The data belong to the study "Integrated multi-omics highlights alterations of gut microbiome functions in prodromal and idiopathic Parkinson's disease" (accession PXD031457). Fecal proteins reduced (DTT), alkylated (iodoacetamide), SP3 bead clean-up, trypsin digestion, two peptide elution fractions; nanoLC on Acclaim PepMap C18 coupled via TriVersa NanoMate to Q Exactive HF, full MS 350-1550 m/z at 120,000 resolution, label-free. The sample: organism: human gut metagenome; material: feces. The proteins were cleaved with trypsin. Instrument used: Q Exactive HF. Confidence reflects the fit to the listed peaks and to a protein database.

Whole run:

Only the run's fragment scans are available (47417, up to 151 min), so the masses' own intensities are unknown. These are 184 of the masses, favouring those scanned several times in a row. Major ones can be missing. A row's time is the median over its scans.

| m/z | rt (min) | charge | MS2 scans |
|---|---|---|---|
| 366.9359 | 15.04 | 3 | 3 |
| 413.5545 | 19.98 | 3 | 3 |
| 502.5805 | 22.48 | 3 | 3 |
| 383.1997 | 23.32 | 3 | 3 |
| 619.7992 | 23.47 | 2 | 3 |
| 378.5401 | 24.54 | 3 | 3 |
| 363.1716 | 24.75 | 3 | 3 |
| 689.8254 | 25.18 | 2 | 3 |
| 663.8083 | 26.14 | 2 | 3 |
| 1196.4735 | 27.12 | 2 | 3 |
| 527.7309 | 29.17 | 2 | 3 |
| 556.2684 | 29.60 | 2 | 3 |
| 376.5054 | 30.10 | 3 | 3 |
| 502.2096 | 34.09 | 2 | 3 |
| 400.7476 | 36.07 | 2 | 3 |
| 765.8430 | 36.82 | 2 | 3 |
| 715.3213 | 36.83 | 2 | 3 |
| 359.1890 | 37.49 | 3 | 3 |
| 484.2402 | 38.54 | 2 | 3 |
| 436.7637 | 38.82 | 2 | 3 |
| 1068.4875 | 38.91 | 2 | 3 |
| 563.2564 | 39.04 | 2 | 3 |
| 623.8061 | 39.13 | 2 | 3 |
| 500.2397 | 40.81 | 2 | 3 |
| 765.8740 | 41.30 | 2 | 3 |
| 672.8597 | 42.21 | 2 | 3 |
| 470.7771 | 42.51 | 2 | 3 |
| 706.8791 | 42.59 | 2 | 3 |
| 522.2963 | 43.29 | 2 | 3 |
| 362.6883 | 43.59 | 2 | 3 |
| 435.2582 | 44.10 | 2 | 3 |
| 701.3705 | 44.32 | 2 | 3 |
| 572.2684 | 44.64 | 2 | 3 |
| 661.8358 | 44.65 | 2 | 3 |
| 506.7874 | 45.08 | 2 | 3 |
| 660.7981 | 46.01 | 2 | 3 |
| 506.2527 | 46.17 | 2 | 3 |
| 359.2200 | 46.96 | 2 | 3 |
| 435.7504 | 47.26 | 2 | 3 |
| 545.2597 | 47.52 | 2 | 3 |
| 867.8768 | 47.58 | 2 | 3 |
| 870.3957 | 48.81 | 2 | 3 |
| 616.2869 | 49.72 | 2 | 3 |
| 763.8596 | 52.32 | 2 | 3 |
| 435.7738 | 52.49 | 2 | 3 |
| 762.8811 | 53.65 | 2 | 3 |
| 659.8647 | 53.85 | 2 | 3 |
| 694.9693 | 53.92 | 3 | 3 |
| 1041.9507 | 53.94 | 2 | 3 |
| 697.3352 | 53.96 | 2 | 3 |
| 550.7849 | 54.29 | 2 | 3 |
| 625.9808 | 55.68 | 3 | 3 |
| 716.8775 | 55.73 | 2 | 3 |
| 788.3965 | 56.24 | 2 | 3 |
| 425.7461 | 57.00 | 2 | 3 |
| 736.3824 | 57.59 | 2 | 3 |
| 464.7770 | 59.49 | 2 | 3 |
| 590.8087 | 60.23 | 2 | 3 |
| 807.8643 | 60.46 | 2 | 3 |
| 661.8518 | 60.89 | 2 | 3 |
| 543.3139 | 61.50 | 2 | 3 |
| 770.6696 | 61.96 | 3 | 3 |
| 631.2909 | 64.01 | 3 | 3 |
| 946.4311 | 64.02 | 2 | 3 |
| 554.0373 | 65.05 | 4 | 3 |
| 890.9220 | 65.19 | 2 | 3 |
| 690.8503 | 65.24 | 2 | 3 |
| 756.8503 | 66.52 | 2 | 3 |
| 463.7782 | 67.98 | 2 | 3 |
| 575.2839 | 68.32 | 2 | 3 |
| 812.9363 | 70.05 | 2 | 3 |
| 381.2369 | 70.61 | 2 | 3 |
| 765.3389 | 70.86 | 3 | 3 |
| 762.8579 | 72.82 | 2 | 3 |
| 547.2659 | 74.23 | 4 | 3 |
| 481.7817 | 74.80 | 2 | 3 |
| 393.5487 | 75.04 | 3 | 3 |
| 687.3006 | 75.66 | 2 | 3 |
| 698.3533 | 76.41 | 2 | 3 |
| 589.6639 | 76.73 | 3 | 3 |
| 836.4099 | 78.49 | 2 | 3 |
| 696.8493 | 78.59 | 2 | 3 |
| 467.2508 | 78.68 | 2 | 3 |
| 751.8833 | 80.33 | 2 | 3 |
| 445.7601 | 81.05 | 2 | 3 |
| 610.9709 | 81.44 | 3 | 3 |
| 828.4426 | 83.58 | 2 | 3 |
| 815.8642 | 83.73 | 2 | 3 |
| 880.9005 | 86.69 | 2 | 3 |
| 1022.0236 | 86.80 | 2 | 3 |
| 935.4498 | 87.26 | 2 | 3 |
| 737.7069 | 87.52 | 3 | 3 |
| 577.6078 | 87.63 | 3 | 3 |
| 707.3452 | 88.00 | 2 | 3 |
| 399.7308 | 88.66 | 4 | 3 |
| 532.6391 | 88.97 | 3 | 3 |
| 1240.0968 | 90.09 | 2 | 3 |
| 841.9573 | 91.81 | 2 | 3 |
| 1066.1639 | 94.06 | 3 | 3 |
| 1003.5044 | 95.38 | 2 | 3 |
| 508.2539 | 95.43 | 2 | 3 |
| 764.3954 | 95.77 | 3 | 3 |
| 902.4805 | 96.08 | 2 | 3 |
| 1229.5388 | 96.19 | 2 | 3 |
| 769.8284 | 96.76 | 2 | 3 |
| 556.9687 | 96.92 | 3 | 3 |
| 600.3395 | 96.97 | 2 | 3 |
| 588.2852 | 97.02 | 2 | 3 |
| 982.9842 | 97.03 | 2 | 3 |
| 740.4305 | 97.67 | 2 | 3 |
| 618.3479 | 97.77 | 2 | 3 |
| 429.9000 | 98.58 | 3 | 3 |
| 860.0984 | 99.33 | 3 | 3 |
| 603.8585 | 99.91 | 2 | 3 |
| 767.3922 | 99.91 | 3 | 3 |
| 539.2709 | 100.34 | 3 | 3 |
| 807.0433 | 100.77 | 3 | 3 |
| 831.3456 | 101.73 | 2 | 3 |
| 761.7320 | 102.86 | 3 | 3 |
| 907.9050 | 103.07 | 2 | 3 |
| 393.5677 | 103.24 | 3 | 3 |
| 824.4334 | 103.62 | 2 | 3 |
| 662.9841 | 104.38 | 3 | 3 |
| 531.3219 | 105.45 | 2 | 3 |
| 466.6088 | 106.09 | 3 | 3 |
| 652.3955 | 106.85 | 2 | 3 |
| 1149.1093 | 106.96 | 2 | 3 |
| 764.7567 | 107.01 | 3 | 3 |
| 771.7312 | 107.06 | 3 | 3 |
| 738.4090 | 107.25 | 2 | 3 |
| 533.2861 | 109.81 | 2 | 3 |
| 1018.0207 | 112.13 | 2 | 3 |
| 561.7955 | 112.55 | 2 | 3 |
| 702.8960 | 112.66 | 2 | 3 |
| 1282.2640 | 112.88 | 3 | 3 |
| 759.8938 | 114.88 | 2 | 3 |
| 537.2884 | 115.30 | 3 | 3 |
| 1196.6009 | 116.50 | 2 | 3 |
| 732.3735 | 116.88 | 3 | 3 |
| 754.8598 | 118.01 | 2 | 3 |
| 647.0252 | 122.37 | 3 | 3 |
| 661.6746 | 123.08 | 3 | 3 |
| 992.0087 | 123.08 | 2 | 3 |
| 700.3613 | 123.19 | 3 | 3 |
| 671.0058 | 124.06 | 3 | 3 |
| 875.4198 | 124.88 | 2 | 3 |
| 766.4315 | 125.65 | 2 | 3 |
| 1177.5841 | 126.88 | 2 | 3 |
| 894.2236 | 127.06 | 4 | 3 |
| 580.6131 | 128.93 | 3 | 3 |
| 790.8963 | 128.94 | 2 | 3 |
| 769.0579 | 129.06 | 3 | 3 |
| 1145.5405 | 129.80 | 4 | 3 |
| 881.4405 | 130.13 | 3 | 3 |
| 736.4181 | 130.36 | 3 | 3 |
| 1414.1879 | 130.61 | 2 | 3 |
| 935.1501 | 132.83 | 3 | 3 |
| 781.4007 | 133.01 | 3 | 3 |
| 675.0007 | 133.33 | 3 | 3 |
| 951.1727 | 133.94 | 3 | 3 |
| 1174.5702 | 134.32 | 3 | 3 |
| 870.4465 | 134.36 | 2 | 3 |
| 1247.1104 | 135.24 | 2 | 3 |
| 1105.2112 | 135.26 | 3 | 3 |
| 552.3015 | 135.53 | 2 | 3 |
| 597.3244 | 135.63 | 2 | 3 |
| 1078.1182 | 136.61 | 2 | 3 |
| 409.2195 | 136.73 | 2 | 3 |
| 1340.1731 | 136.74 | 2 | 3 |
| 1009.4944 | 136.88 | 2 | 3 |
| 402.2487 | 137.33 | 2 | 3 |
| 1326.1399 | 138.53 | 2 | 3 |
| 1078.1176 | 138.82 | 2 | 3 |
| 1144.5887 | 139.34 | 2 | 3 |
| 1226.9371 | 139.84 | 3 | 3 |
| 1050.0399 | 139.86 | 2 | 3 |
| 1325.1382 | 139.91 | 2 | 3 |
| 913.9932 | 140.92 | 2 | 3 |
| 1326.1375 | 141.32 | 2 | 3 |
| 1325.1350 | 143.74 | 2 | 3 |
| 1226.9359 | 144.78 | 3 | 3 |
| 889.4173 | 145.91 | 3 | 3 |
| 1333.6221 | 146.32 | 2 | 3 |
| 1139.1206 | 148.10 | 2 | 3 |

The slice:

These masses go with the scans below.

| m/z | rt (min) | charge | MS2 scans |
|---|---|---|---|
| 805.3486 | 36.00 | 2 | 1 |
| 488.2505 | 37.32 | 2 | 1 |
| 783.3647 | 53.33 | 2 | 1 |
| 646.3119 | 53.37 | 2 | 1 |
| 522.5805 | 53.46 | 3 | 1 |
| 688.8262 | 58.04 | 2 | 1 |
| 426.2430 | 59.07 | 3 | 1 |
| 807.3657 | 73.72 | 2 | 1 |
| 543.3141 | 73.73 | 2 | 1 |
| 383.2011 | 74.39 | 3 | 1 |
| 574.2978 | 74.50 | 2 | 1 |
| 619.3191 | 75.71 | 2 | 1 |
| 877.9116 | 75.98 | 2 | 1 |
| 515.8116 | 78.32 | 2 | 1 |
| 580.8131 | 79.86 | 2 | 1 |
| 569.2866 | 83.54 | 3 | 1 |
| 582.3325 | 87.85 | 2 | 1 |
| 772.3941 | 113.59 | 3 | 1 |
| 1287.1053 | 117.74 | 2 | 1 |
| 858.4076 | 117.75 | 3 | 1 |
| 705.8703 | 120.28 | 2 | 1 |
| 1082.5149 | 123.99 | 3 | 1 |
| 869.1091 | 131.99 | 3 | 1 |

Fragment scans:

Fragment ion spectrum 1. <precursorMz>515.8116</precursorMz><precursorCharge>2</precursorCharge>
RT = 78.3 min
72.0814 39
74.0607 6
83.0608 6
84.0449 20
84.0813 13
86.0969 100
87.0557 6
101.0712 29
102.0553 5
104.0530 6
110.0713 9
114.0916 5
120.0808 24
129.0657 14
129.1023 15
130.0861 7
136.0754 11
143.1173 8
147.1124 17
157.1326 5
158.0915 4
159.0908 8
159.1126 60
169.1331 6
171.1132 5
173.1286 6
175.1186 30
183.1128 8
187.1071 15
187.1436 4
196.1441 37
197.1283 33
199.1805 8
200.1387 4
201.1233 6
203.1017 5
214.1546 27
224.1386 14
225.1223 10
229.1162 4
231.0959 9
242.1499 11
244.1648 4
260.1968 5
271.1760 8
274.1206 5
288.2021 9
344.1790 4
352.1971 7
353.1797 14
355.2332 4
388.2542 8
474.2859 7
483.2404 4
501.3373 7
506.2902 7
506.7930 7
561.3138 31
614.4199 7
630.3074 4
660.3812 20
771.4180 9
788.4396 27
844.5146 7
Proposed peptide: SVTEIIGAIK
Est. probability: 0.85
Labelled peaks: 72.0814 [immonium V] | 74.0607 [immonium T] | 84.0449 [immonium E-H2O] | 84.0813 [immonium K-NH3] | 86.0969 [immonium L/I] | 102.0553 [immonium E] | 129.1023 [y1-H2O] | 130.0861 [y1-NH3] | 147.1124 [y1] | 159.1126 [a2] | 187.1071 [b2] | 242.1499 [internal-IGA] | 260.1968 [y2] | 344.1790 [internal-TEI] | 355.2332 [internal-IIGA] | 388.2542 [y4] | 501.3373 [y5] | 614.4199 [y6] | 771.4180 [b8] | 844.5146 [y8]

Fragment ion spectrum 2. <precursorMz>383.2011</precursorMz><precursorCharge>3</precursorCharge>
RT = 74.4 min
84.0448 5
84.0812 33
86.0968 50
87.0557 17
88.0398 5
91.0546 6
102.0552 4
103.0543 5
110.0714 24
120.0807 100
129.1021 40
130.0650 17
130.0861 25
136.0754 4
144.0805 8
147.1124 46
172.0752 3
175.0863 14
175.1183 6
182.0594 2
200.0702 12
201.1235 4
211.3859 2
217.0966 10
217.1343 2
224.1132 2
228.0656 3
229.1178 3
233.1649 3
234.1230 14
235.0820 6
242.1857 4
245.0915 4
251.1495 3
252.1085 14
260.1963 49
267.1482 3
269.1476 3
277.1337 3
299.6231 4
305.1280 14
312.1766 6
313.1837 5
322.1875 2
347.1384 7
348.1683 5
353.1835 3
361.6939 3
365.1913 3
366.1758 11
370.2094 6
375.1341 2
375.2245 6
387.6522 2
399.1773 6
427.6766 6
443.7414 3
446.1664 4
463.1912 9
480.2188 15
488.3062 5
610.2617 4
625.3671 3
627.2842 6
Proposed peptide: NFFNHIDIK
Est. probability: 0.99
Labelled peaks: 84.0812 [immonium K-NH3] | 86.0968 [immonium L/I] | 87.0557 [a1] | 88.0398 [immonium D] | 110.0714 [immonium H] | 120.0807 [immonium F] | 129.1021 [y1-H2O] | 130.0861 [y1-NH3] | 147.1124 [y1] | 201.1235 [internal-ID-CO] | 224.1132 [internal-NH-CO] | 229.1178 [internal-ID] | 234.1230 [a2] | 242.1857 [y2-H2O] | 245.0915 [b2-NH3] | 251.1495 [internal-HI] | 252.1085 [internal-NH] | 260.1963 [y2] | 313.1837 [y5^2] | 361.6939 [y6-NH3^2] | 365.1913 [internal-NHI] | 366.1758 [internal-HID] | 370.2094 [y6^2] | 375.2245 [y3] | 399.1773 [internal-FNH] | 443.7414 [y7^2] | 480.2188 [internal-NHID] | 488.3062 [y4] | 625.3671 [y5]

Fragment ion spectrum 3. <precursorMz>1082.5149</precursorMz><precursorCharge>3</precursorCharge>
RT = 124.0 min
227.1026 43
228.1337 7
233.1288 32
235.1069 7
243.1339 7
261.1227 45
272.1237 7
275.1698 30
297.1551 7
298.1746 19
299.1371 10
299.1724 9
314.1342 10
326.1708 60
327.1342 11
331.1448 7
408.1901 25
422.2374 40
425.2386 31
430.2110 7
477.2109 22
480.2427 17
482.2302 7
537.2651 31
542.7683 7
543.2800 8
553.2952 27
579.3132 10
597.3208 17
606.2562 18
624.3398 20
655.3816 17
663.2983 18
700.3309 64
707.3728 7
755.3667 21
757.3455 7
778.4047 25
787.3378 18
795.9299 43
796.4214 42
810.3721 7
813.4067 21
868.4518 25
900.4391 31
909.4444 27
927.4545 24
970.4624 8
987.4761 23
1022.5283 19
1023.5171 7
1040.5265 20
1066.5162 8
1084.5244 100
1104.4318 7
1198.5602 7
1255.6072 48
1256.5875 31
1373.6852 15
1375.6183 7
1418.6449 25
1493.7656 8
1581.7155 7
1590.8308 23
Proposed peptide: TAPEVVQAMLPYFSEYYGNPSSIYDFAGK with an M+1 precursor
Est. probability: 0.99
Labelled peaks: 227.1026 [internal-PE] | 228.1337 [internal-VQ] | 233.1288 [internal-PY-CO] | 235.1069 [internal-FS] | 261.1227 [internal-PY] | 272.1237 [internal-PSS] | 275.1698 [y3] | 299.1371 [internal-YY-CO] | 299.1724 [internal-VQA] | 326.1708 [internal-PEV] | 327.1342 [internal-YY] | 408.1901 [internal-PYF] | 422.2374 [y4] | 425.2386 [internal-PEVV] | 430.2110 [internal-VQAM] | 480.2427 [b5-H2O] | 537.2651 [y5] | 542.7683 [y10^2] | 553.2952 [internal-PEVVQ] | 579.3132 [b6-H2O] | 597.3208 [b6] | 663.2983 [internal-PSSIYD] | 700.3309 [y6] | 707.3728 [b7-H2O] | 778.4047 [b8-H2O] | 796.4214 [b8] | 813.4067 [y7] | 900.4391 [y8] | 909.4444 [b9-H2O] | 927.4545 [b9] | 970.4624 [y9-NH3] | 987.4761 [y9] | 1022.5283 [b10-H2O] | 1023.5171 [b10-NH3] | 1040.5265 [b10] | 1066.5162 [y10-H2O] | 1084.5244 [y10] | 1198.5602 [y11] | 1255.6072 [y12] | 1418.6449 [y13] | 1581.7155 [y14]

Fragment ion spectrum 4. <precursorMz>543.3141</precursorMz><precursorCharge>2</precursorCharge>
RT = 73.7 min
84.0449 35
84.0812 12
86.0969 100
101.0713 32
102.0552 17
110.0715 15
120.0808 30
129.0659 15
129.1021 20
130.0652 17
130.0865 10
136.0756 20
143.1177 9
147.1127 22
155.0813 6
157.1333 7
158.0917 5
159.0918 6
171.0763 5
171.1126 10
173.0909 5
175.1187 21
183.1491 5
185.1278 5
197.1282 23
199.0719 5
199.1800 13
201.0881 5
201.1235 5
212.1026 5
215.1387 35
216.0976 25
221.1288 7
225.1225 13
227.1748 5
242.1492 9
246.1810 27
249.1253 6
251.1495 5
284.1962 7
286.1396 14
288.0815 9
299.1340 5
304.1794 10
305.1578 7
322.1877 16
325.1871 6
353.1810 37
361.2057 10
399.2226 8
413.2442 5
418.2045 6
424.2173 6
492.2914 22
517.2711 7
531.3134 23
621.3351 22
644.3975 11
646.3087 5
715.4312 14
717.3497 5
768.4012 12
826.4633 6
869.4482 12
Proposed peptide: ELQALGLDVK
Est. probability: 0.99
Labelled peaks: 84.0449 [immonium E-H2O] | 84.0812 [immonium K-NH3] | 86.0969 [immonium L/I] | 101.0713 [immonium Q] | 102.0552 [a1] | 129.1021 [y1-H2O] | 130.0865 [y1-NH3] | 147.1127 [y1] | 215.1387 [a2] | 225.1225 [b2-H2O] | 242.1492 [internal-ALG] | 246.1810 [y2] | 284.1962 [internal-LGL] | 286.1396 [internal-GLD] | 353.1810 [b3-H2O] | 361.2057 [y3] | 399.2226 [internal-LGLD] | 413.2442 [y8-H2O^2] | 424.2173 [b4-H2O] | 531.3134 [y5] | 644.3975 [y6] | 715.4312 [y7] | 826.4633 [y8-NH3]

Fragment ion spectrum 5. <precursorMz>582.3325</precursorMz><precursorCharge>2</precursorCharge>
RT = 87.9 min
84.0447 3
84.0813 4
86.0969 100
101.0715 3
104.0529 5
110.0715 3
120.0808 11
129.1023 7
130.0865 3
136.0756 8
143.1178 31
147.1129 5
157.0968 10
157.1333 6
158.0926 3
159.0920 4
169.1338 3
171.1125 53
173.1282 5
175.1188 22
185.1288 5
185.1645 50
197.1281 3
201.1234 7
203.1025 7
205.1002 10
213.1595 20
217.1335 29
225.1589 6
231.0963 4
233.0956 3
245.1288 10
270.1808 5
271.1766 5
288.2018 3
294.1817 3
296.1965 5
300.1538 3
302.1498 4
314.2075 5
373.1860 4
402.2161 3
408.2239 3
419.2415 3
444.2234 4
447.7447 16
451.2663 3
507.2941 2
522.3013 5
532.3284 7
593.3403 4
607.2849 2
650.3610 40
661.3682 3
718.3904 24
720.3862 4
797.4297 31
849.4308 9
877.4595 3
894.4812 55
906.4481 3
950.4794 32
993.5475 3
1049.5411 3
Proposed peptide: none found

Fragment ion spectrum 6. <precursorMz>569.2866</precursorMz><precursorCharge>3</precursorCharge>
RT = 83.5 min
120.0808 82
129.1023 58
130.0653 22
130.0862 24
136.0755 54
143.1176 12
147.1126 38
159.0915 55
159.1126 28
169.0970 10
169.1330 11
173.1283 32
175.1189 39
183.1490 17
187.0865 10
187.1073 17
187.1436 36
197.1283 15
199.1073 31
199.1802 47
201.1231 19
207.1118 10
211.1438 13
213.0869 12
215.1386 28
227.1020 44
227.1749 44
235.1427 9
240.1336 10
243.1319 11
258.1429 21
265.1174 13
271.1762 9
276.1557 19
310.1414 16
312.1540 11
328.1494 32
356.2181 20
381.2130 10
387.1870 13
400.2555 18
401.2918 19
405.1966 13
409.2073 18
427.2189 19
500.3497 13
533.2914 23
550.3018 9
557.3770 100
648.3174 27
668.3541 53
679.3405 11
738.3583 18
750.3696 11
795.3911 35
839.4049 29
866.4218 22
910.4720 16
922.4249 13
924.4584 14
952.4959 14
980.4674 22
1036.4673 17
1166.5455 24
Proposed peptide: IPETVWNAFDKEEK
Est. probability: 0.99
Labelled peaks: 120.0808 [immonium F] | 129.1023 [y1-H2O] | 130.0862 [y1-NH3] | 147.1126 [y1] | 159.0915 [immonium W] | 183.1490 [a2] | 211.1438 [b2] | 258.1429 [y2-H2O] | 276.1557 [y2] | 310.1414 [internal-PET-H2O] | 328.1494 [internal-PET] | 387.1870 [y3-H2O] | 405.1966 [y3] | 427.2189 [internal-PETV] | 533.2914 [y4] | 648.3174 [y5] | 795.3911 [y6] | 866.4218 [y7] | 980.4674 [y8] | 1166.5455 [y9]

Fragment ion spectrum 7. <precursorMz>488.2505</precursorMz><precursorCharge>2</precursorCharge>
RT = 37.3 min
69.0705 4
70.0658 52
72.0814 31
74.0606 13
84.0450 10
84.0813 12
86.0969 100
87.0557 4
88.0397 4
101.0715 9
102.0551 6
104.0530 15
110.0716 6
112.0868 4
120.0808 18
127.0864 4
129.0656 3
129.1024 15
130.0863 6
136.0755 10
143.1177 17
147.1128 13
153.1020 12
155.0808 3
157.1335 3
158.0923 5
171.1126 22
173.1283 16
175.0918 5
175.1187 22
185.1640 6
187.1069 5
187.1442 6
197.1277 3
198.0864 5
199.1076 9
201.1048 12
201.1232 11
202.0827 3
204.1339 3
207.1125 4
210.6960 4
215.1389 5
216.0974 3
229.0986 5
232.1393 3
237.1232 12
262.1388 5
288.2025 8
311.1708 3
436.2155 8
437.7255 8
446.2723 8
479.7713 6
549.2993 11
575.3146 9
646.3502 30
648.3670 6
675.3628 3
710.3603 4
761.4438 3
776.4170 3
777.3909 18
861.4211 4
Proposed peptide: TPMAESIAR
Est. probability: 0.99
Labelled peaks: 70.0658 [immonium P] | 74.0606 [a1] | 84.0450 [immonium E-H2O] | 86.0969 [immonium L/I] | 102.0551 [immonium E] | 104.0530 [immonium M] | 112.0868 [immonium R-NH3] | 158.0923 [y1-NH3] | 171.1126 [a2] | 173.1283 [internal-SI-CO] | 175.1187 [y1] | 199.1076 [b2] | 201.1048 [internal-PM-CO] | 201.1232 [internal-SI] | 229.0986 [internal-PM] | 437.7255 [y8^2] | 446.2723 [y4] | 575.3146 [y5] | 646.3502 [y6] | 777.3909 [y7]

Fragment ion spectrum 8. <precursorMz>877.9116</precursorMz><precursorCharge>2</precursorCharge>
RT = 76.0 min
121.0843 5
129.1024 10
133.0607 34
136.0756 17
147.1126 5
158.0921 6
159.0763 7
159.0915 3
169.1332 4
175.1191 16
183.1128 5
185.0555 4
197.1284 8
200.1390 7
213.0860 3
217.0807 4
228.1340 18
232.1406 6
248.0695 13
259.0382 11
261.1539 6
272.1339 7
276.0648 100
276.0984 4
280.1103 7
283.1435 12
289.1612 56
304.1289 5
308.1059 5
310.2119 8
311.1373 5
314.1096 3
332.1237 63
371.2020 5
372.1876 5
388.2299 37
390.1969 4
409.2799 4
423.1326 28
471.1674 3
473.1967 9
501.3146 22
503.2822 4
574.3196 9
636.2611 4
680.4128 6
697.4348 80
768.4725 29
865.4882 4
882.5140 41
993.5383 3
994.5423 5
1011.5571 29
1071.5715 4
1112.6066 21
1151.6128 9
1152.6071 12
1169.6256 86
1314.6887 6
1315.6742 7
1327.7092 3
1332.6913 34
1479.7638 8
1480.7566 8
Proposed peptide: DC[+57.0215]FYGTENAPVIVGGR
Est. probability: 0.99
Labelled peaks: 136.0756 [immonium Y] | 158.0921 [y1-NH3] | 159.0763 [internal-GT] | 169.1332 [internal-PV-CO] | 175.1191 [y1] | 197.1284 [internal-PV] | 232.1406 [y2] | 248.0695 [a2] | 272.1339 [y3-NH3] | 276.0648 [b2] | 280.1103 [internal-C[+57.0215]F-CO] | 283.1435 [internal-FY-CO] | 289.1612 [y3] | 308.1059 [internal-C[+57.0215]F] | 310.2119 [internal-PVI] | 311.1373 [internal-FY] | 371.2020 [y4-NH3] | 388.2299 [y4] | 409.2799 [internal-PVIV] | 423.1326 [b3] | 471.1674 [internal-C[+57.0215]FY] | 501.3146 [y5] | 680.4128 [y7-NH3] | 697.4348 [y7] | 768.4725 [y8] | 865.4882 [y9-NH3] | 882.5140 [y9] | 993.5383 [y10-H2O] | 1011.5571 [y10] | 1112.6066 [y11] | 1151.6128 [y12-H2O] | 1152.6071 [y12-NH3] | 1169.6256 [y12] | 1314.6887 [y13-H2O] | 1315.6742 [y13-NH3] | 1332.6913 [y13] | 1479.7638 [y14] | 1480.7566 [y14 M+1]

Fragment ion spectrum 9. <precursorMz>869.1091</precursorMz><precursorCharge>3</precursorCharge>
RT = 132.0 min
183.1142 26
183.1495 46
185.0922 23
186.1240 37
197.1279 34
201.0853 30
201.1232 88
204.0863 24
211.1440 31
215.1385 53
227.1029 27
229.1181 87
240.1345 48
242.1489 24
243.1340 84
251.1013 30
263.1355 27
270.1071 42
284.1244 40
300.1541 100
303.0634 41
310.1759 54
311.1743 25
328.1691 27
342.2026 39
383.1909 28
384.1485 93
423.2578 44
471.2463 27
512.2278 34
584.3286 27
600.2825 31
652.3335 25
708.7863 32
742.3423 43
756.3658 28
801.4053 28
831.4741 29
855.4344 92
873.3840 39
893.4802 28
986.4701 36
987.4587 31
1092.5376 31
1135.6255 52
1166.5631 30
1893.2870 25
Proposed peptide: LPEGVEMVMPGDNVEIEVELIYK with an M+2 precursor
Est. probability: 0.90
Labelled peaks: 183.1495 [a2] | 211.1440 [b2] | 270.1071 [internal-PGD] | 284.1244 [internal-PEG] | 310.1759 [y2] | 328.1691 [internal-VMP] | 342.2026 [internal-VEI] | 383.1909 [internal-PEGV] | 384.1485 [internal-PGDN] | 423.2578 [y3] | 471.2463 [internal-VEIE] | 756.3658 [b7] | 855.4344 [b8] | 893.4802 [y7] | 986.4701 [b9] | 1135.6255 [y9]

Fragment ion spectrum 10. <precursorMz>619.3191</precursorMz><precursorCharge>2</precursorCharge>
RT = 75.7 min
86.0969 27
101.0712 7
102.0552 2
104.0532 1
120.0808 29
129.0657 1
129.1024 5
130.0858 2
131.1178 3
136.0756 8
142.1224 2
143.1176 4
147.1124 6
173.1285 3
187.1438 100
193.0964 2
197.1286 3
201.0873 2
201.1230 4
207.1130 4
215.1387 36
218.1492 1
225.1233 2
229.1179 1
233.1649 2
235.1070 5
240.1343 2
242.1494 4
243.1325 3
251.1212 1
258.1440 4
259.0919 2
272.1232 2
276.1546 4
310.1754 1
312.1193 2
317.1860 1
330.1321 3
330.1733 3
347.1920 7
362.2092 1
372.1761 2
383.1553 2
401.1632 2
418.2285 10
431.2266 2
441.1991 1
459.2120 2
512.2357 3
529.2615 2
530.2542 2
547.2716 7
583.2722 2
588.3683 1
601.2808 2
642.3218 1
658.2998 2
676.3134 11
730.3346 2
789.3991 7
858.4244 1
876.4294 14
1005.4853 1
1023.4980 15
Proposed peptide: TLFSIEEAAEK
Est. probability: 0.99
Labelled peaks: 86.0969 [immonium L/I] | 102.0552 [immonium E] | 120.0808 [immonium F] | 129.1024 [y1-H2O] | 130.0858 [y1-NH3] | 147.1124 [y1] | 173.1285 [internal-SI-CO] | 187.1438 [a2] | 197.1286 [b2-H2O] | 201.0873 [internal-EA] | 201.1230 [internal-SI] | 207.1130 [internal-FS-CO] | 215.1387 [b2] | 225.1233 [internal-IE-H2O] | 235.1070 [internal-FS] | 243.1325 [internal-IE] | 258.1440 [y2-H2O] | 259.0919 [internal-EE] | 272.1232 [internal-EAA] | 276.1546 [y2] | 347.1920 [y3] | 362.2092 [b3] | 372.1761 [internal-IEE] | 401.1632 [internal-EEAA] | 418.2285 [y4] | 431.2266 [b4-H2O] | 529.2615 [y5-H2O] | 547.2716 [y5] | 658.2998 [y6-H2O] | 676.3134 [y6] | 789.3991 [y7] | 858.4244 [y8-H2O] | 876.4294 [y8] | 1005.4853 [y9-H2O] | 1023.4980 [y9]

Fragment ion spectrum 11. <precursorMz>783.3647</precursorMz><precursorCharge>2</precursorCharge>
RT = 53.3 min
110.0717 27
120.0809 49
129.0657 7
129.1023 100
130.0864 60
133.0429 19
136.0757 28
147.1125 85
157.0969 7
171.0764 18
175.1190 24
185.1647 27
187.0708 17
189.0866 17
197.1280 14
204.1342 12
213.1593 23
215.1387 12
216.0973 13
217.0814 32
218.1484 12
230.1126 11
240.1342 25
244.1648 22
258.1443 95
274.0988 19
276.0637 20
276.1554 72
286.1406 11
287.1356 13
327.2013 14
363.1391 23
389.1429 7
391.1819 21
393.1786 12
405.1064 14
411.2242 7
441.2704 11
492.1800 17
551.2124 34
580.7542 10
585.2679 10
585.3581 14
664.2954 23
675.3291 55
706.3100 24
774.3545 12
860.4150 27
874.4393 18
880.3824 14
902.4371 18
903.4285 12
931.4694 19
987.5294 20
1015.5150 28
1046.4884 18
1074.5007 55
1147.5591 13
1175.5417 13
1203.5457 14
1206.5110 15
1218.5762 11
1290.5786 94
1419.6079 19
Proposed peptide: TDGFERPVLC[+57.0215]DEK
Est. probability: 0.99
Labelled peaks: 120.0809 [immonium F] | 129.1023 [y1-H2O] | 130.0864 [y1-NH3] | 133.0429 [immonium C(cam)] | 147.1125 [y1] | 185.1647 [internal-VL-CO] | 189.0866 [a2] | 197.1280 [internal-PV] | 213.1593 [internal-VL] | 217.0814 [b2] | 258.1443 [y2-H2O] | 274.0988 [b3] | 276.0637 [internal-C[+57.0215]D] | 276.1554 [y2] | 391.1819 [y3] | 393.1786 [b7-H2O^2] | 405.1064 [internal-C[+57.0215]DE] | 551.2124 [y4] | 585.2679 [internal-PVLC[+57.0215]D] | 664.2954 [y5] | 675.3291 [y11^2] | 706.3100 [b6] | 774.3545 [precursor-H2O^2] | 860.4150 [y7] | 874.4393 [a8] | 902.4371 [b8] | 987.5294 [a9] | 1015.5150 [b9] | 1147.5591 [a10] | 1175.5417 [b10] | 1290.5786 [b11] | 1419.6079 [b12]

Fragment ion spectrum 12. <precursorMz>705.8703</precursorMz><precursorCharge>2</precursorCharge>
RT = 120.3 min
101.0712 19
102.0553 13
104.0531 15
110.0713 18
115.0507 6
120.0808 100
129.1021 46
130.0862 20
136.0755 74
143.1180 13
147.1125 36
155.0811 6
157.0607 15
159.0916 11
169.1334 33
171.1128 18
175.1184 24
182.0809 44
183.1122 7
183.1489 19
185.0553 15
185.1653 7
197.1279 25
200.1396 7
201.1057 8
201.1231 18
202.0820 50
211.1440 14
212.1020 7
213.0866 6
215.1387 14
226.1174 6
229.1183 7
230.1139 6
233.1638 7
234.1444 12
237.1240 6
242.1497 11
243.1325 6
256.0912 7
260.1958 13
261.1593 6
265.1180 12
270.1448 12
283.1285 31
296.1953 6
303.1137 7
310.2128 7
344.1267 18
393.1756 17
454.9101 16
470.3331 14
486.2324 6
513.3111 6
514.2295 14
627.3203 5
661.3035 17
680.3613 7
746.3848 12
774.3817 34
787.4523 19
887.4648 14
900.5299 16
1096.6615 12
Proposed peptide: unidentified

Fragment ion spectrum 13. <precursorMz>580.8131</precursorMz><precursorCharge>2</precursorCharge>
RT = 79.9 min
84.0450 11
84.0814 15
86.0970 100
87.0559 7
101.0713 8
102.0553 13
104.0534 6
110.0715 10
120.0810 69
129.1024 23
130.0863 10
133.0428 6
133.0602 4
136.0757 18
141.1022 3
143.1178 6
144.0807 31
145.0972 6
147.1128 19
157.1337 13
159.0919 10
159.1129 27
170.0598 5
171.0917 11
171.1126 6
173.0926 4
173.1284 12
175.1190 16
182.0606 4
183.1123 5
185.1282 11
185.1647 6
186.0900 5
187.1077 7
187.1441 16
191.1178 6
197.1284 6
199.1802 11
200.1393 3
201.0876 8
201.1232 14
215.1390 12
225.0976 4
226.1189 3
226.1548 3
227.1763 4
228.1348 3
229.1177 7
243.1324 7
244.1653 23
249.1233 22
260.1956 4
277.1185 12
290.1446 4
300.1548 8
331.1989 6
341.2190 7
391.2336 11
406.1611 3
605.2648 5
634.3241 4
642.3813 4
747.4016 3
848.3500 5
Proposed peptide: FEELGLEVPK
Est. probability: 0.99
Labelled peaks: 84.0450 [immonium E-H2O] | 84.0814 [immonium K-NH3] | 86.0970 [immonium L/I] | 102.0553 [immonium E] | 120.0810 [immonium F] | 129.1024 [y1-H2O] | 130.0863 [y1-NH3] | 147.1128 [y1] | 226.1548 [y2-H2O] | 244.1653 [y2] | 249.1233 [a2] | 277.1185 [b2] | 300.1548 [internal-ELG] | 406.1611 [b3] | 642.3813 [y6]

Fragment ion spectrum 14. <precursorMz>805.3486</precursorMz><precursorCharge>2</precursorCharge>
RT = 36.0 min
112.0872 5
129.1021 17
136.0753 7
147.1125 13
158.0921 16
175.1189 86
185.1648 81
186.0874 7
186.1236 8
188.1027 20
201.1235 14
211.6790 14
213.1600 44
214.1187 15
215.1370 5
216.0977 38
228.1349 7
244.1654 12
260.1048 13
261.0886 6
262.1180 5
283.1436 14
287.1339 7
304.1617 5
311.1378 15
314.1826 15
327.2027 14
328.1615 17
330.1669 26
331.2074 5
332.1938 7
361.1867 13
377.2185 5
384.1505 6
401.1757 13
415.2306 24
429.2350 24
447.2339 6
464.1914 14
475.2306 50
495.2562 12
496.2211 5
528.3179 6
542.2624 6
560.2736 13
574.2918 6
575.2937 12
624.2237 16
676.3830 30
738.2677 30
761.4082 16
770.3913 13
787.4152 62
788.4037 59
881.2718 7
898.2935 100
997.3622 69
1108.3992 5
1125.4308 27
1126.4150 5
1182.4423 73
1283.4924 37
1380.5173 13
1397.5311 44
Proposed peptide: VINTGQVC[+57.0215]NC[+57.0215]C[+57.0215]ER
Est. probability: 0.99
Labelled peaks: 112.0872 [immonium R-NH3] | 158.0921 [y1-NH3] | 175.1189 [y1] | 185.1648 [a2] | 186.0874 [internal-GQ] | 188.1027 [internal-NT-CO] | 213.1600 [b2] | 216.0977 [internal-NT] | 228.1349 [internal-IN] | 260.1048 [internal-VC[+57.0215]] | 287.1339 [y2-NH3] | 304.1617 [y2] | 327.2027 [b3] | 401.1757 [internal-NTGQ] | 464.1914 [y3] | 624.2237 [y4] | 738.2677 [y5] | 881.2718 [y6-NH3] | 898.2935 [y6] | 997.3622 [y7] | 1108.3992 [y8-NH3] | 1125.4308 [y8] | 1182.4423 [y9] | 1283.4924 [y10] | 1380.5173 [y11-NH3] | 1397.5311 [y11]

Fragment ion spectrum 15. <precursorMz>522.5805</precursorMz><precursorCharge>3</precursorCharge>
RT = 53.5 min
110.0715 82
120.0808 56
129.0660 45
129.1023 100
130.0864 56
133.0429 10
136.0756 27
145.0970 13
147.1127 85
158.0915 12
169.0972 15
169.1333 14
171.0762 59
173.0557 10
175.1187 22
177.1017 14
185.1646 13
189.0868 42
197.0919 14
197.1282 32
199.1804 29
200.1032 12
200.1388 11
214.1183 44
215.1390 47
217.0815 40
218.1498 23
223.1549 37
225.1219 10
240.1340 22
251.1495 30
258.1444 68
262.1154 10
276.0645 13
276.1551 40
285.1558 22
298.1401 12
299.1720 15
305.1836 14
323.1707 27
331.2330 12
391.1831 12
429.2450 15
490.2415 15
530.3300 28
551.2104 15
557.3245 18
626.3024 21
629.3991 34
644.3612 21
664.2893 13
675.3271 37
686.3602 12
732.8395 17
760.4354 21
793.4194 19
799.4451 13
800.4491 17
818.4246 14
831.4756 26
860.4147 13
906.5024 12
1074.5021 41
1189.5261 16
Same neutral mass as scan 11, in a different charge state and at about the same time. Shared peaks include that scan's b2, y1, y2, y3, y4, y5, y7 and y11^2.
Proposed peptide: TDGFERPVLC[+57.0215]DEK
Est. probability: 0.99
Labelled peaks: 120.0808 [immonium F] | 129.1023 [y1-H2O] | 130.0864 [y1-NH3] | 133.0429 [immonium C(cam)] | 147.1127 [y1] | 189.0868 [a2] | 217.0815 [b2] | 258.1444 [y2-H2O] | 276.1551 [y2] | 391.1831 [y3] | 490.2415 [internal-GFER] | 551.2104 [y4] | 664.2893 [y5] | 675.3271 [y11^2] | 732.8395 [y12^2] | 860.4147 [y7]

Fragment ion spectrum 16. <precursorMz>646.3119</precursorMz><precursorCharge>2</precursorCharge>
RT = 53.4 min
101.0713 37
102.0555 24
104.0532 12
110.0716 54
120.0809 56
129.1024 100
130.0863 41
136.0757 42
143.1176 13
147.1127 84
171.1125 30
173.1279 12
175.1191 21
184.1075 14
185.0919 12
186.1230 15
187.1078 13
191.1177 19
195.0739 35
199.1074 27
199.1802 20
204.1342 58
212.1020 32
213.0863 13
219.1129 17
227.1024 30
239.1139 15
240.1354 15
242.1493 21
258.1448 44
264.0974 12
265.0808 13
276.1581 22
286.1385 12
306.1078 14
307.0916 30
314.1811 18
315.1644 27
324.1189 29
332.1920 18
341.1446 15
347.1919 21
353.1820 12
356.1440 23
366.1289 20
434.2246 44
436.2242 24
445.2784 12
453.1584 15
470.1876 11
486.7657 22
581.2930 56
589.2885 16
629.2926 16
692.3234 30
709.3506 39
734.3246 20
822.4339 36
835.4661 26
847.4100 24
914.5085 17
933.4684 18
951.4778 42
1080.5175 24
Proposed peptide: NPEELQFSAEK
Est. probability: 0.99
Labelled peaks: 101.0713 [immonium Q] | 102.0555 [immonium E] | 120.0809 [immonium F] | 129.1024 [y1-H2O] | 130.0863 [y1-NH3] | 147.1127 [y1] | 184.1075 [a2] | 195.0739 [b2-NH3] | 199.1074 [internal-PE-CO] | 212.1020 [b2] | 227.1024 [internal-PE] | 242.1493 [internal-LQ] | 258.1448 [y2-H2O] | 276.1581 [y2] | 324.1189 [b3-NH3] | 341.1446 [b3] | 347.1919 [y3] | 356.1440 [internal-PEE] | 434.2246 [y4] | 453.1584 [b4-NH3] | 470.1876 [b4] | 581.2930 [y5] | 589.2885 [y10^2] | 692.3234 [y6-NH3] | 709.3506 [y6] | 822.4339 [y7] | 933.4684 [y8-H2O] | 951.4778 [y8] | 1080.5175 [y9]
Another precursor seems to contribute: FATHGGYLLQGK/2 at m/z 646.34, with 204.1342 [y2] | 219.1129 [b2] | 332.1920 [y3] | 445.2784 [y4] | 734.3246 [b7] | 835.4661 [y8] | 847.4100 [b8]

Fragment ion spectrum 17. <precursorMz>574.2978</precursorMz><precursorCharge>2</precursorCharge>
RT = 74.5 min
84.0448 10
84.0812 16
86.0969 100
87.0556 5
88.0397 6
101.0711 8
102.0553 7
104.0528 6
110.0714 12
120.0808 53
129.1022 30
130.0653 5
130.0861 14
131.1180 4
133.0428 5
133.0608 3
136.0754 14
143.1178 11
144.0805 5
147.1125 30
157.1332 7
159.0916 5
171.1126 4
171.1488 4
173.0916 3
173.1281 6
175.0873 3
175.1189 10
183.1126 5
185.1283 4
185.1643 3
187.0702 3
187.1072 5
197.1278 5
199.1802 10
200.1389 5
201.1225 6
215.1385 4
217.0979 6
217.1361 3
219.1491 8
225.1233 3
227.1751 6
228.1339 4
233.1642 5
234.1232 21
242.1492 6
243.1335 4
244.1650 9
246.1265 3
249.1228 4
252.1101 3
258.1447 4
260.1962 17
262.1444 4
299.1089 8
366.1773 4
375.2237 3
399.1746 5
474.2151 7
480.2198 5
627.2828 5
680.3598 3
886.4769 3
Same neutral mass as scan 2, at another charge and at about the same time. Shared peaks include scan 2's y1, y2 and y3.
Proposed peptide: NFFNHIDIK
Est. probability: 0.95
Labelled peaks: 84.0812 [immonium K-NH3] | 86.0969 [immonium L/I] | 87.0556 [a1] | 88.0397 [immonium D] | 110.0714 [immonium H] | 120.0808 [immonium F] | 129.1022 [y1-H2O] | 130.0861 [y1-NH3] | 147.1125 [y1] | 234.1232 [a2] | 252.1101 [internal-NH] | 260.1962 [y2] | 366.1773 [internal-HID] | 375.2237 [y3] | 399.1746 [internal-FNH] | 480.2198 [internal-NHID] | 886.4769 [y7]

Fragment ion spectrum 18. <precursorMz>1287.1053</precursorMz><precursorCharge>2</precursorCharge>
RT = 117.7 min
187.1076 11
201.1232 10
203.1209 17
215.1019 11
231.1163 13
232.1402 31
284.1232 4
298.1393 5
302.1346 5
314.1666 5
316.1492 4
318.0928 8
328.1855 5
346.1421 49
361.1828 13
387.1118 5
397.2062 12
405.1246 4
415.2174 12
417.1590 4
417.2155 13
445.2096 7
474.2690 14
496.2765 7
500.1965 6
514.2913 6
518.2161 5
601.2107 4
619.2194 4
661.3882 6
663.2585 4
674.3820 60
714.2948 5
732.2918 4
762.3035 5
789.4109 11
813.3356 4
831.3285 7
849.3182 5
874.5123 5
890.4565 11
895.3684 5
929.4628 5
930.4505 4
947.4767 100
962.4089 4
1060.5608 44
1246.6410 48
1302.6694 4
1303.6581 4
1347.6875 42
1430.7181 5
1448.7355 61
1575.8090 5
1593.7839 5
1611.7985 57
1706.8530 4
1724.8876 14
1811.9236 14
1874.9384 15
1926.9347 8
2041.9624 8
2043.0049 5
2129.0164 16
Proposed peptide: MVDVSDDSLYTTWIGTDSLLEGR
Est. probability: 0.99
Labelled peaks: 187.1076 [internal-VS] | 201.1232 [internal-SL] | 203.1209 [a2] | 215.1019 [internal-VD] | 231.1163 [b2] | 232.1402 [y2] | 284.1232 [internal-DVS-H2O] | 298.1393 [internal-DSL-H2O] | 302.1346 [internal-DVS] | 316.1492 [internal-DSL] | 318.0928 [internal-SDD] | 346.1421 [b3] | 361.1828 [y3] | 405.1246 [internal-SDDS] | 417.1590 [internal-DVSD] | 417.2155 [a4] | 445.2096 [b4] | 474.2690 [y4] | 674.3820 [y6] | 762.3035 [b7] | 789.4109 [y7] | 831.3285 [b8-H2O] | 849.3182 [b8] | 890.4565 [y8] | 929.4628 [y9-H2O] | 930.4505 [y9-NH3] | 947.4767 [y9] | 962.4089 [b9] | 1060.5608 [y10] | 1246.6410 [y11] | 1347.6875 [y12] | 1430.7181 [y13-H2O] | 1448.7355 [y13] | 1593.7839 [y14-H2O] | 1611.7985 [y14] | 1706.8530 [y15-H2O] | 1724.8876 [y15] | 1811.9236 [y16] | 1926.9347 [y17] | 2041.9624 [y18] | 2129.0164 [y19]

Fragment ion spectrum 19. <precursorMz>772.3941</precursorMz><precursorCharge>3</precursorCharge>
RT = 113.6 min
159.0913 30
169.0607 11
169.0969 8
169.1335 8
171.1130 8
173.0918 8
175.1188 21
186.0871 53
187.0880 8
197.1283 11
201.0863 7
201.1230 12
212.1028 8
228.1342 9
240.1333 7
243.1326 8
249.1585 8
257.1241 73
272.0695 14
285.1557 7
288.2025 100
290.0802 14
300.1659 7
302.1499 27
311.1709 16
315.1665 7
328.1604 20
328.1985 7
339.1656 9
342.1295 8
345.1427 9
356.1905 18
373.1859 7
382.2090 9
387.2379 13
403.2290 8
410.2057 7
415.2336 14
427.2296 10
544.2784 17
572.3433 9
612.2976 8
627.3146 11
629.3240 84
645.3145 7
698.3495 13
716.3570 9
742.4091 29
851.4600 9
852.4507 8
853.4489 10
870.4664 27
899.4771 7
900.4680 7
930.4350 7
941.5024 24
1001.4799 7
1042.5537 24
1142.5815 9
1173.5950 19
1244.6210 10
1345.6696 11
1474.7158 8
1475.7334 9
Proposed peptide: ANAVAPGFIETAMTAQLPEDIR
Est. probability: 0.99
Labelled peaks: 169.0607 [b2-NH3] | 169.0969 [internal-AP] | 171.1130 [internal-AV] | 173.0918 [internal-TA] | 175.1188 [y1] | 186.0871 [b2] | 187.0880 [b2 M+1] | 243.1326 [internal-IE] | 257.1241 [b3] | 285.1557 [internal-NAV] | 288.2025 [y2] | 302.1499 [internal-PGF] | 315.1665 [y5^2] | 328.1985 [a4] | 339.1656 [b4-NH3] | 342.1295 [internal-PED] | 356.1905 [b4] | 373.1859 [internal-APGF] | 403.2290 [y3] | 410.2057 [b5-NH3] | 415.2336 [internal-PGFI] | 427.2296 [b5] | 544.2784 [internal-PGFIE] | 612.2976 [y5-NH3] | 629.3240 [y5] | 742.4091 [y6] | 852.4507 [y7-H2O] | 870.4664 [y7] | 941.5024 [y8] | 1042.5537 [y9] | 1142.5815 [b12] | 1173.5950 [y10] | 1244.6210 [y11] | 1345.6696 [y12] | 1474.7158 [y13]

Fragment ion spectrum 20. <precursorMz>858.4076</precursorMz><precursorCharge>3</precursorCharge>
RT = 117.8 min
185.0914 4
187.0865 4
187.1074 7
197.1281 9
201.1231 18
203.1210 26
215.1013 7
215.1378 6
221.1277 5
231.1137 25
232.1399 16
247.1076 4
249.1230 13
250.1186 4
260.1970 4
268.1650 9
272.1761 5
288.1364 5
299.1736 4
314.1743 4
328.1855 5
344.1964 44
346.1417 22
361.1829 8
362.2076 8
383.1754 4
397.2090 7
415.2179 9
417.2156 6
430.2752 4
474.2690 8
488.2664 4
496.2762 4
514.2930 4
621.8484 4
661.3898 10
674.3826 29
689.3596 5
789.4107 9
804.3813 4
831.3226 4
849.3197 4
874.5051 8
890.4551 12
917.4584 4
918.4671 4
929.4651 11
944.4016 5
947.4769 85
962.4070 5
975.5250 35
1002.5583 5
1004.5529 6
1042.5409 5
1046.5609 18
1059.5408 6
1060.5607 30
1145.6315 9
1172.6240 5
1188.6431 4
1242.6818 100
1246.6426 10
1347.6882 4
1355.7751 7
The same neutral mass as scan 18, in a different charge state and at about the same time. The peaks in common include that scan's y4, y6, y7, y8, y9, y10, y11 and y12.
Proposed peptide: MVDVSDDSLYTTWIGTDSLLEGR
Est. probability: 0.99
Labelled peaks: 187.1074 [internal-VS] | 201.1231 [internal-SL] | 203.1210 [a2] | 215.1013 [internal-VD] | 231.1137 [b2] | 232.1399 [y2] | 346.1417 [b3] | 361.1829 [y3] | 474.2690 [y4] | 674.3826 [y6] | 789.4107 [y7] | 831.3226 [b8-H2O] | 849.3197 [b8] | 890.4551 [y8] | 929.4651 [y9-H2O] | 944.4016 [b9-H2O] | 947.4769 [y9] | 962.4070 [b9] | 1042.5409 [y10-H2O] | 1060.5607 [y10] | 1246.6426 [y11] | 1347.6882 [y12]

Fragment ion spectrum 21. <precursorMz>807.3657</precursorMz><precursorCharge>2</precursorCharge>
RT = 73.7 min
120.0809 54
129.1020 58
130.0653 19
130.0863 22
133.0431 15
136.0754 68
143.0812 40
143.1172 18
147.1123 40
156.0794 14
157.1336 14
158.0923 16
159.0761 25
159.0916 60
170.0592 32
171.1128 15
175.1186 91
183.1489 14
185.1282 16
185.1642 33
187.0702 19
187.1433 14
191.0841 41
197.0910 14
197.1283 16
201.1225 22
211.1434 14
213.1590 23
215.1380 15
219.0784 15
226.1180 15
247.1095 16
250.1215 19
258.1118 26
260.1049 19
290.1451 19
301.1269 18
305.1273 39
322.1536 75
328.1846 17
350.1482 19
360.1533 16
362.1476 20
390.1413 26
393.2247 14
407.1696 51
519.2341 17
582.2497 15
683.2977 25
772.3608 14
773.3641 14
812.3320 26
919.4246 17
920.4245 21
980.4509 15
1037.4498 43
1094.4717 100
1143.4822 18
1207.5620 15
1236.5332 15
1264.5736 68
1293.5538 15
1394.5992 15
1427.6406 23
Proposed peptide: WYGLGPQETYEDR
Est. probability: 0.99
Labelled peaks: 136.0754 [immonium Y] | 143.1172 [internal-GL-CO] | 158.0923 [y1-NH3] | 159.0916 [immonium W] | 171.1128 [internal-GL] | 175.1186 [y1] | 226.1180 [internal-PQ] | 290.1451 [y2] | 322.1536 [a2] | 350.1482 [b2] | 407.1696 [b3] | 519.2341 [y8^2] | 582.2497 [y4] | 683.2977 [y5] | 812.3320 [y6] | 1037.4498 [y8] | 1094.4717 [y9] | 1207.5620 [y10] | 1264.5736 [y11] | 1427.6406 [y12]

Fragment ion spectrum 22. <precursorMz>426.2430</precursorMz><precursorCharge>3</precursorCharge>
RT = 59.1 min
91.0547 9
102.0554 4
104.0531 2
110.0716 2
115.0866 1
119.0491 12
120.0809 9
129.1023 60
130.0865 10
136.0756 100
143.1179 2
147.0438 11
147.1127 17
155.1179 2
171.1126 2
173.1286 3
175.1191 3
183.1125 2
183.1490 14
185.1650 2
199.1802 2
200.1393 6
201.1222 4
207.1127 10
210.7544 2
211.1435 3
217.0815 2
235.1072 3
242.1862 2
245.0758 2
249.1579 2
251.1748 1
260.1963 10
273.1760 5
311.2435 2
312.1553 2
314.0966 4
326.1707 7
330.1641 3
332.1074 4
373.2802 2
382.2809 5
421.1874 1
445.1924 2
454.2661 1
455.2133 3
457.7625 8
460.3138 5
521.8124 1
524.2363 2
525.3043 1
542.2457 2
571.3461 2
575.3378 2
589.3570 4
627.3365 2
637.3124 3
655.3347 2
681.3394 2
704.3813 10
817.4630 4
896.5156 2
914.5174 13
Proposed peptide: YAKPIDESLLK
Est. probability: 0.99
Labelled peaks: 102.0554 [immonium E] | 129.1023 [y1-H2O] | 130.0865 [y1-NH3] | 136.0756 [immonium Y] | 147.1127 [y1] | 173.1286 [internal-SL-CO] | 183.1125 [internal-SL-H2O] | 183.1490 [internal-PI-CO] | 200.1393 [internal-AK] | 201.1222 [internal-SL] | 207.1127 [a2] | 211.1435 [internal-PI] | 217.0815 [internal-ES] | 235.1072 [b2] | 242.1862 [y2-H2O] | 245.0758 [internal-DE] | 260.1963 [y2] | 312.1553 [internal-ESL-H2O] | 314.0966 [internal-DES-H2O] | 326.1707 [internal-PID] | 330.1641 [internal-ESL] | 332.1074 [internal-DES] | 373.2802 [y3] | 445.1924 [internal-IDES] | 454.2661 [internal-KPID] | 455.2133 [internal-PIDE] | 457.7625 [y8^2] | 460.3138 [y4] | 521.8124 [y9^2] | 542.2457 [internal-PIDES] | 571.3461 [y5-H2O] | 589.3570 [y5] | 704.3813 [y6] | 817.4630 [y7] | 896.5156 [y8-H2O] | 914.5174 [y8]

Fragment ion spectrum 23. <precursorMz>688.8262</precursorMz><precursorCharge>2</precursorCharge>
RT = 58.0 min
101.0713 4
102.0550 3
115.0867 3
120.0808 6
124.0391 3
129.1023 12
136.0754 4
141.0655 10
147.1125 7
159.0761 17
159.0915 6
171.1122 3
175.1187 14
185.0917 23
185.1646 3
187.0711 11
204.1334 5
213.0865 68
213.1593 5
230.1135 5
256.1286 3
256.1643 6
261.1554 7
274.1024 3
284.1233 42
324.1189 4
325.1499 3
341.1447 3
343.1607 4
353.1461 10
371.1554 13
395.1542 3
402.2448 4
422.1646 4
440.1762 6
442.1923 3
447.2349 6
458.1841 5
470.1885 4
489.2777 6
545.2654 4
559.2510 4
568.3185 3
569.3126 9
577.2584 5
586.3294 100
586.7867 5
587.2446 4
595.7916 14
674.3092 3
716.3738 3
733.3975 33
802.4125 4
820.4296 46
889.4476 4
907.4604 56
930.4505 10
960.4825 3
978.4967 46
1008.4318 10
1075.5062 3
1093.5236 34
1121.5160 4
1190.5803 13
Proposed peptide: GEPDASSFPSGGLR
Est. probability: 0.75
Competing matches: GEPDASSFPSGGIR [0.20]
Labelled peaks, taking the likeliest candidate: 102.0550 [immonium E] | 120.0808 [immonium F] | 159.0761 [a2] | 171.1122 [internal-GL] | 175.1187 [y1] | 185.0917 [internal-PS] | 187.0711 [b2] | 213.0865 [internal-PD] | 256.1286 [a3] | 274.1024 [internal-DAS] | 284.1233 [b3] | 371.1554 [internal-PDAS] | 402.2448 [y4] | 442.1923 [a5] | 458.1841 [internal-PDASS] | 470.1885 [b5] | 489.2777 [y5] | 568.3185 [y6-H2O] | 586.3294 [y6] | 586.7867 [y12-H2O^2] | 595.7916 [y12^2] | 716.3738 [y7-NH3] | 733.3975 [y7] | 802.4125 [y8-H2O] | 820.4296 [y8] | 889.4476 [y9-H2O] | 907.4604 [y9] | 960.4825 [y10-H2O] | 978.4967 [y10] | 1075.5062 [y11-H2O] | 1093.5236 [y11] | 1190.5803 [y12]

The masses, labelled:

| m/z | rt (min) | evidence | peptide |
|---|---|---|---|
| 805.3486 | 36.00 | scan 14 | VINTGQVC[+57.0215]NC[+57.0215]C[+57.0215]ER |
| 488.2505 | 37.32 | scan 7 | TPMAESIAR |
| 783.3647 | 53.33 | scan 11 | TDGFERPVLC[+57.0215]DEK |
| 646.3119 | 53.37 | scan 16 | NPEELQFSAEK |
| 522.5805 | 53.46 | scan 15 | TDGFERPVLC[+57.0215]DEK |
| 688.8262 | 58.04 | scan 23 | GEPDASSFPSGGLR (I or L uncertain) |
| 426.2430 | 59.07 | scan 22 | YAKPIDESLLK |
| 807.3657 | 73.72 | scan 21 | WYGLGPQETYEDR |
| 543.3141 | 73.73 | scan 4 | ELQALGLDVK |
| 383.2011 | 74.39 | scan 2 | NFFNHIDIK |
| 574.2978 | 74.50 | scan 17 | NFFNHIDIK |
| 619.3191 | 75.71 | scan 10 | TLFSIEEAAEK |
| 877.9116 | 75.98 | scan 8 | DC[+57.0215]FYGTENAPVIVGGR |
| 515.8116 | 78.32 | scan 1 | SVTEIIGAIK |
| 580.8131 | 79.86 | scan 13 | FEELGLEVPK |
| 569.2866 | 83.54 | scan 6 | IPETVWNAFDKEEK |
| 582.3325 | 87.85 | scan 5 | no label |
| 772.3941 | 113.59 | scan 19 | ANAVAPGFIETAMTAQLPEDIR |
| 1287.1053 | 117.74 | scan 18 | MVDVSDDSLYTTWIGTDSLLEGR |
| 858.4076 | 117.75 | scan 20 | MVDVSDDSLYTTWIGTDSLLEGR |
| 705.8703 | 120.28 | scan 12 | no label |
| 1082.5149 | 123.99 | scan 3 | TAPEVVQAMLPYFSEYYGNPSSIYDFAGK with an M+1 precursor |
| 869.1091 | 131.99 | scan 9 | LPEGVEMVMPGDNVEIEVELIYK with an M+2 precursor |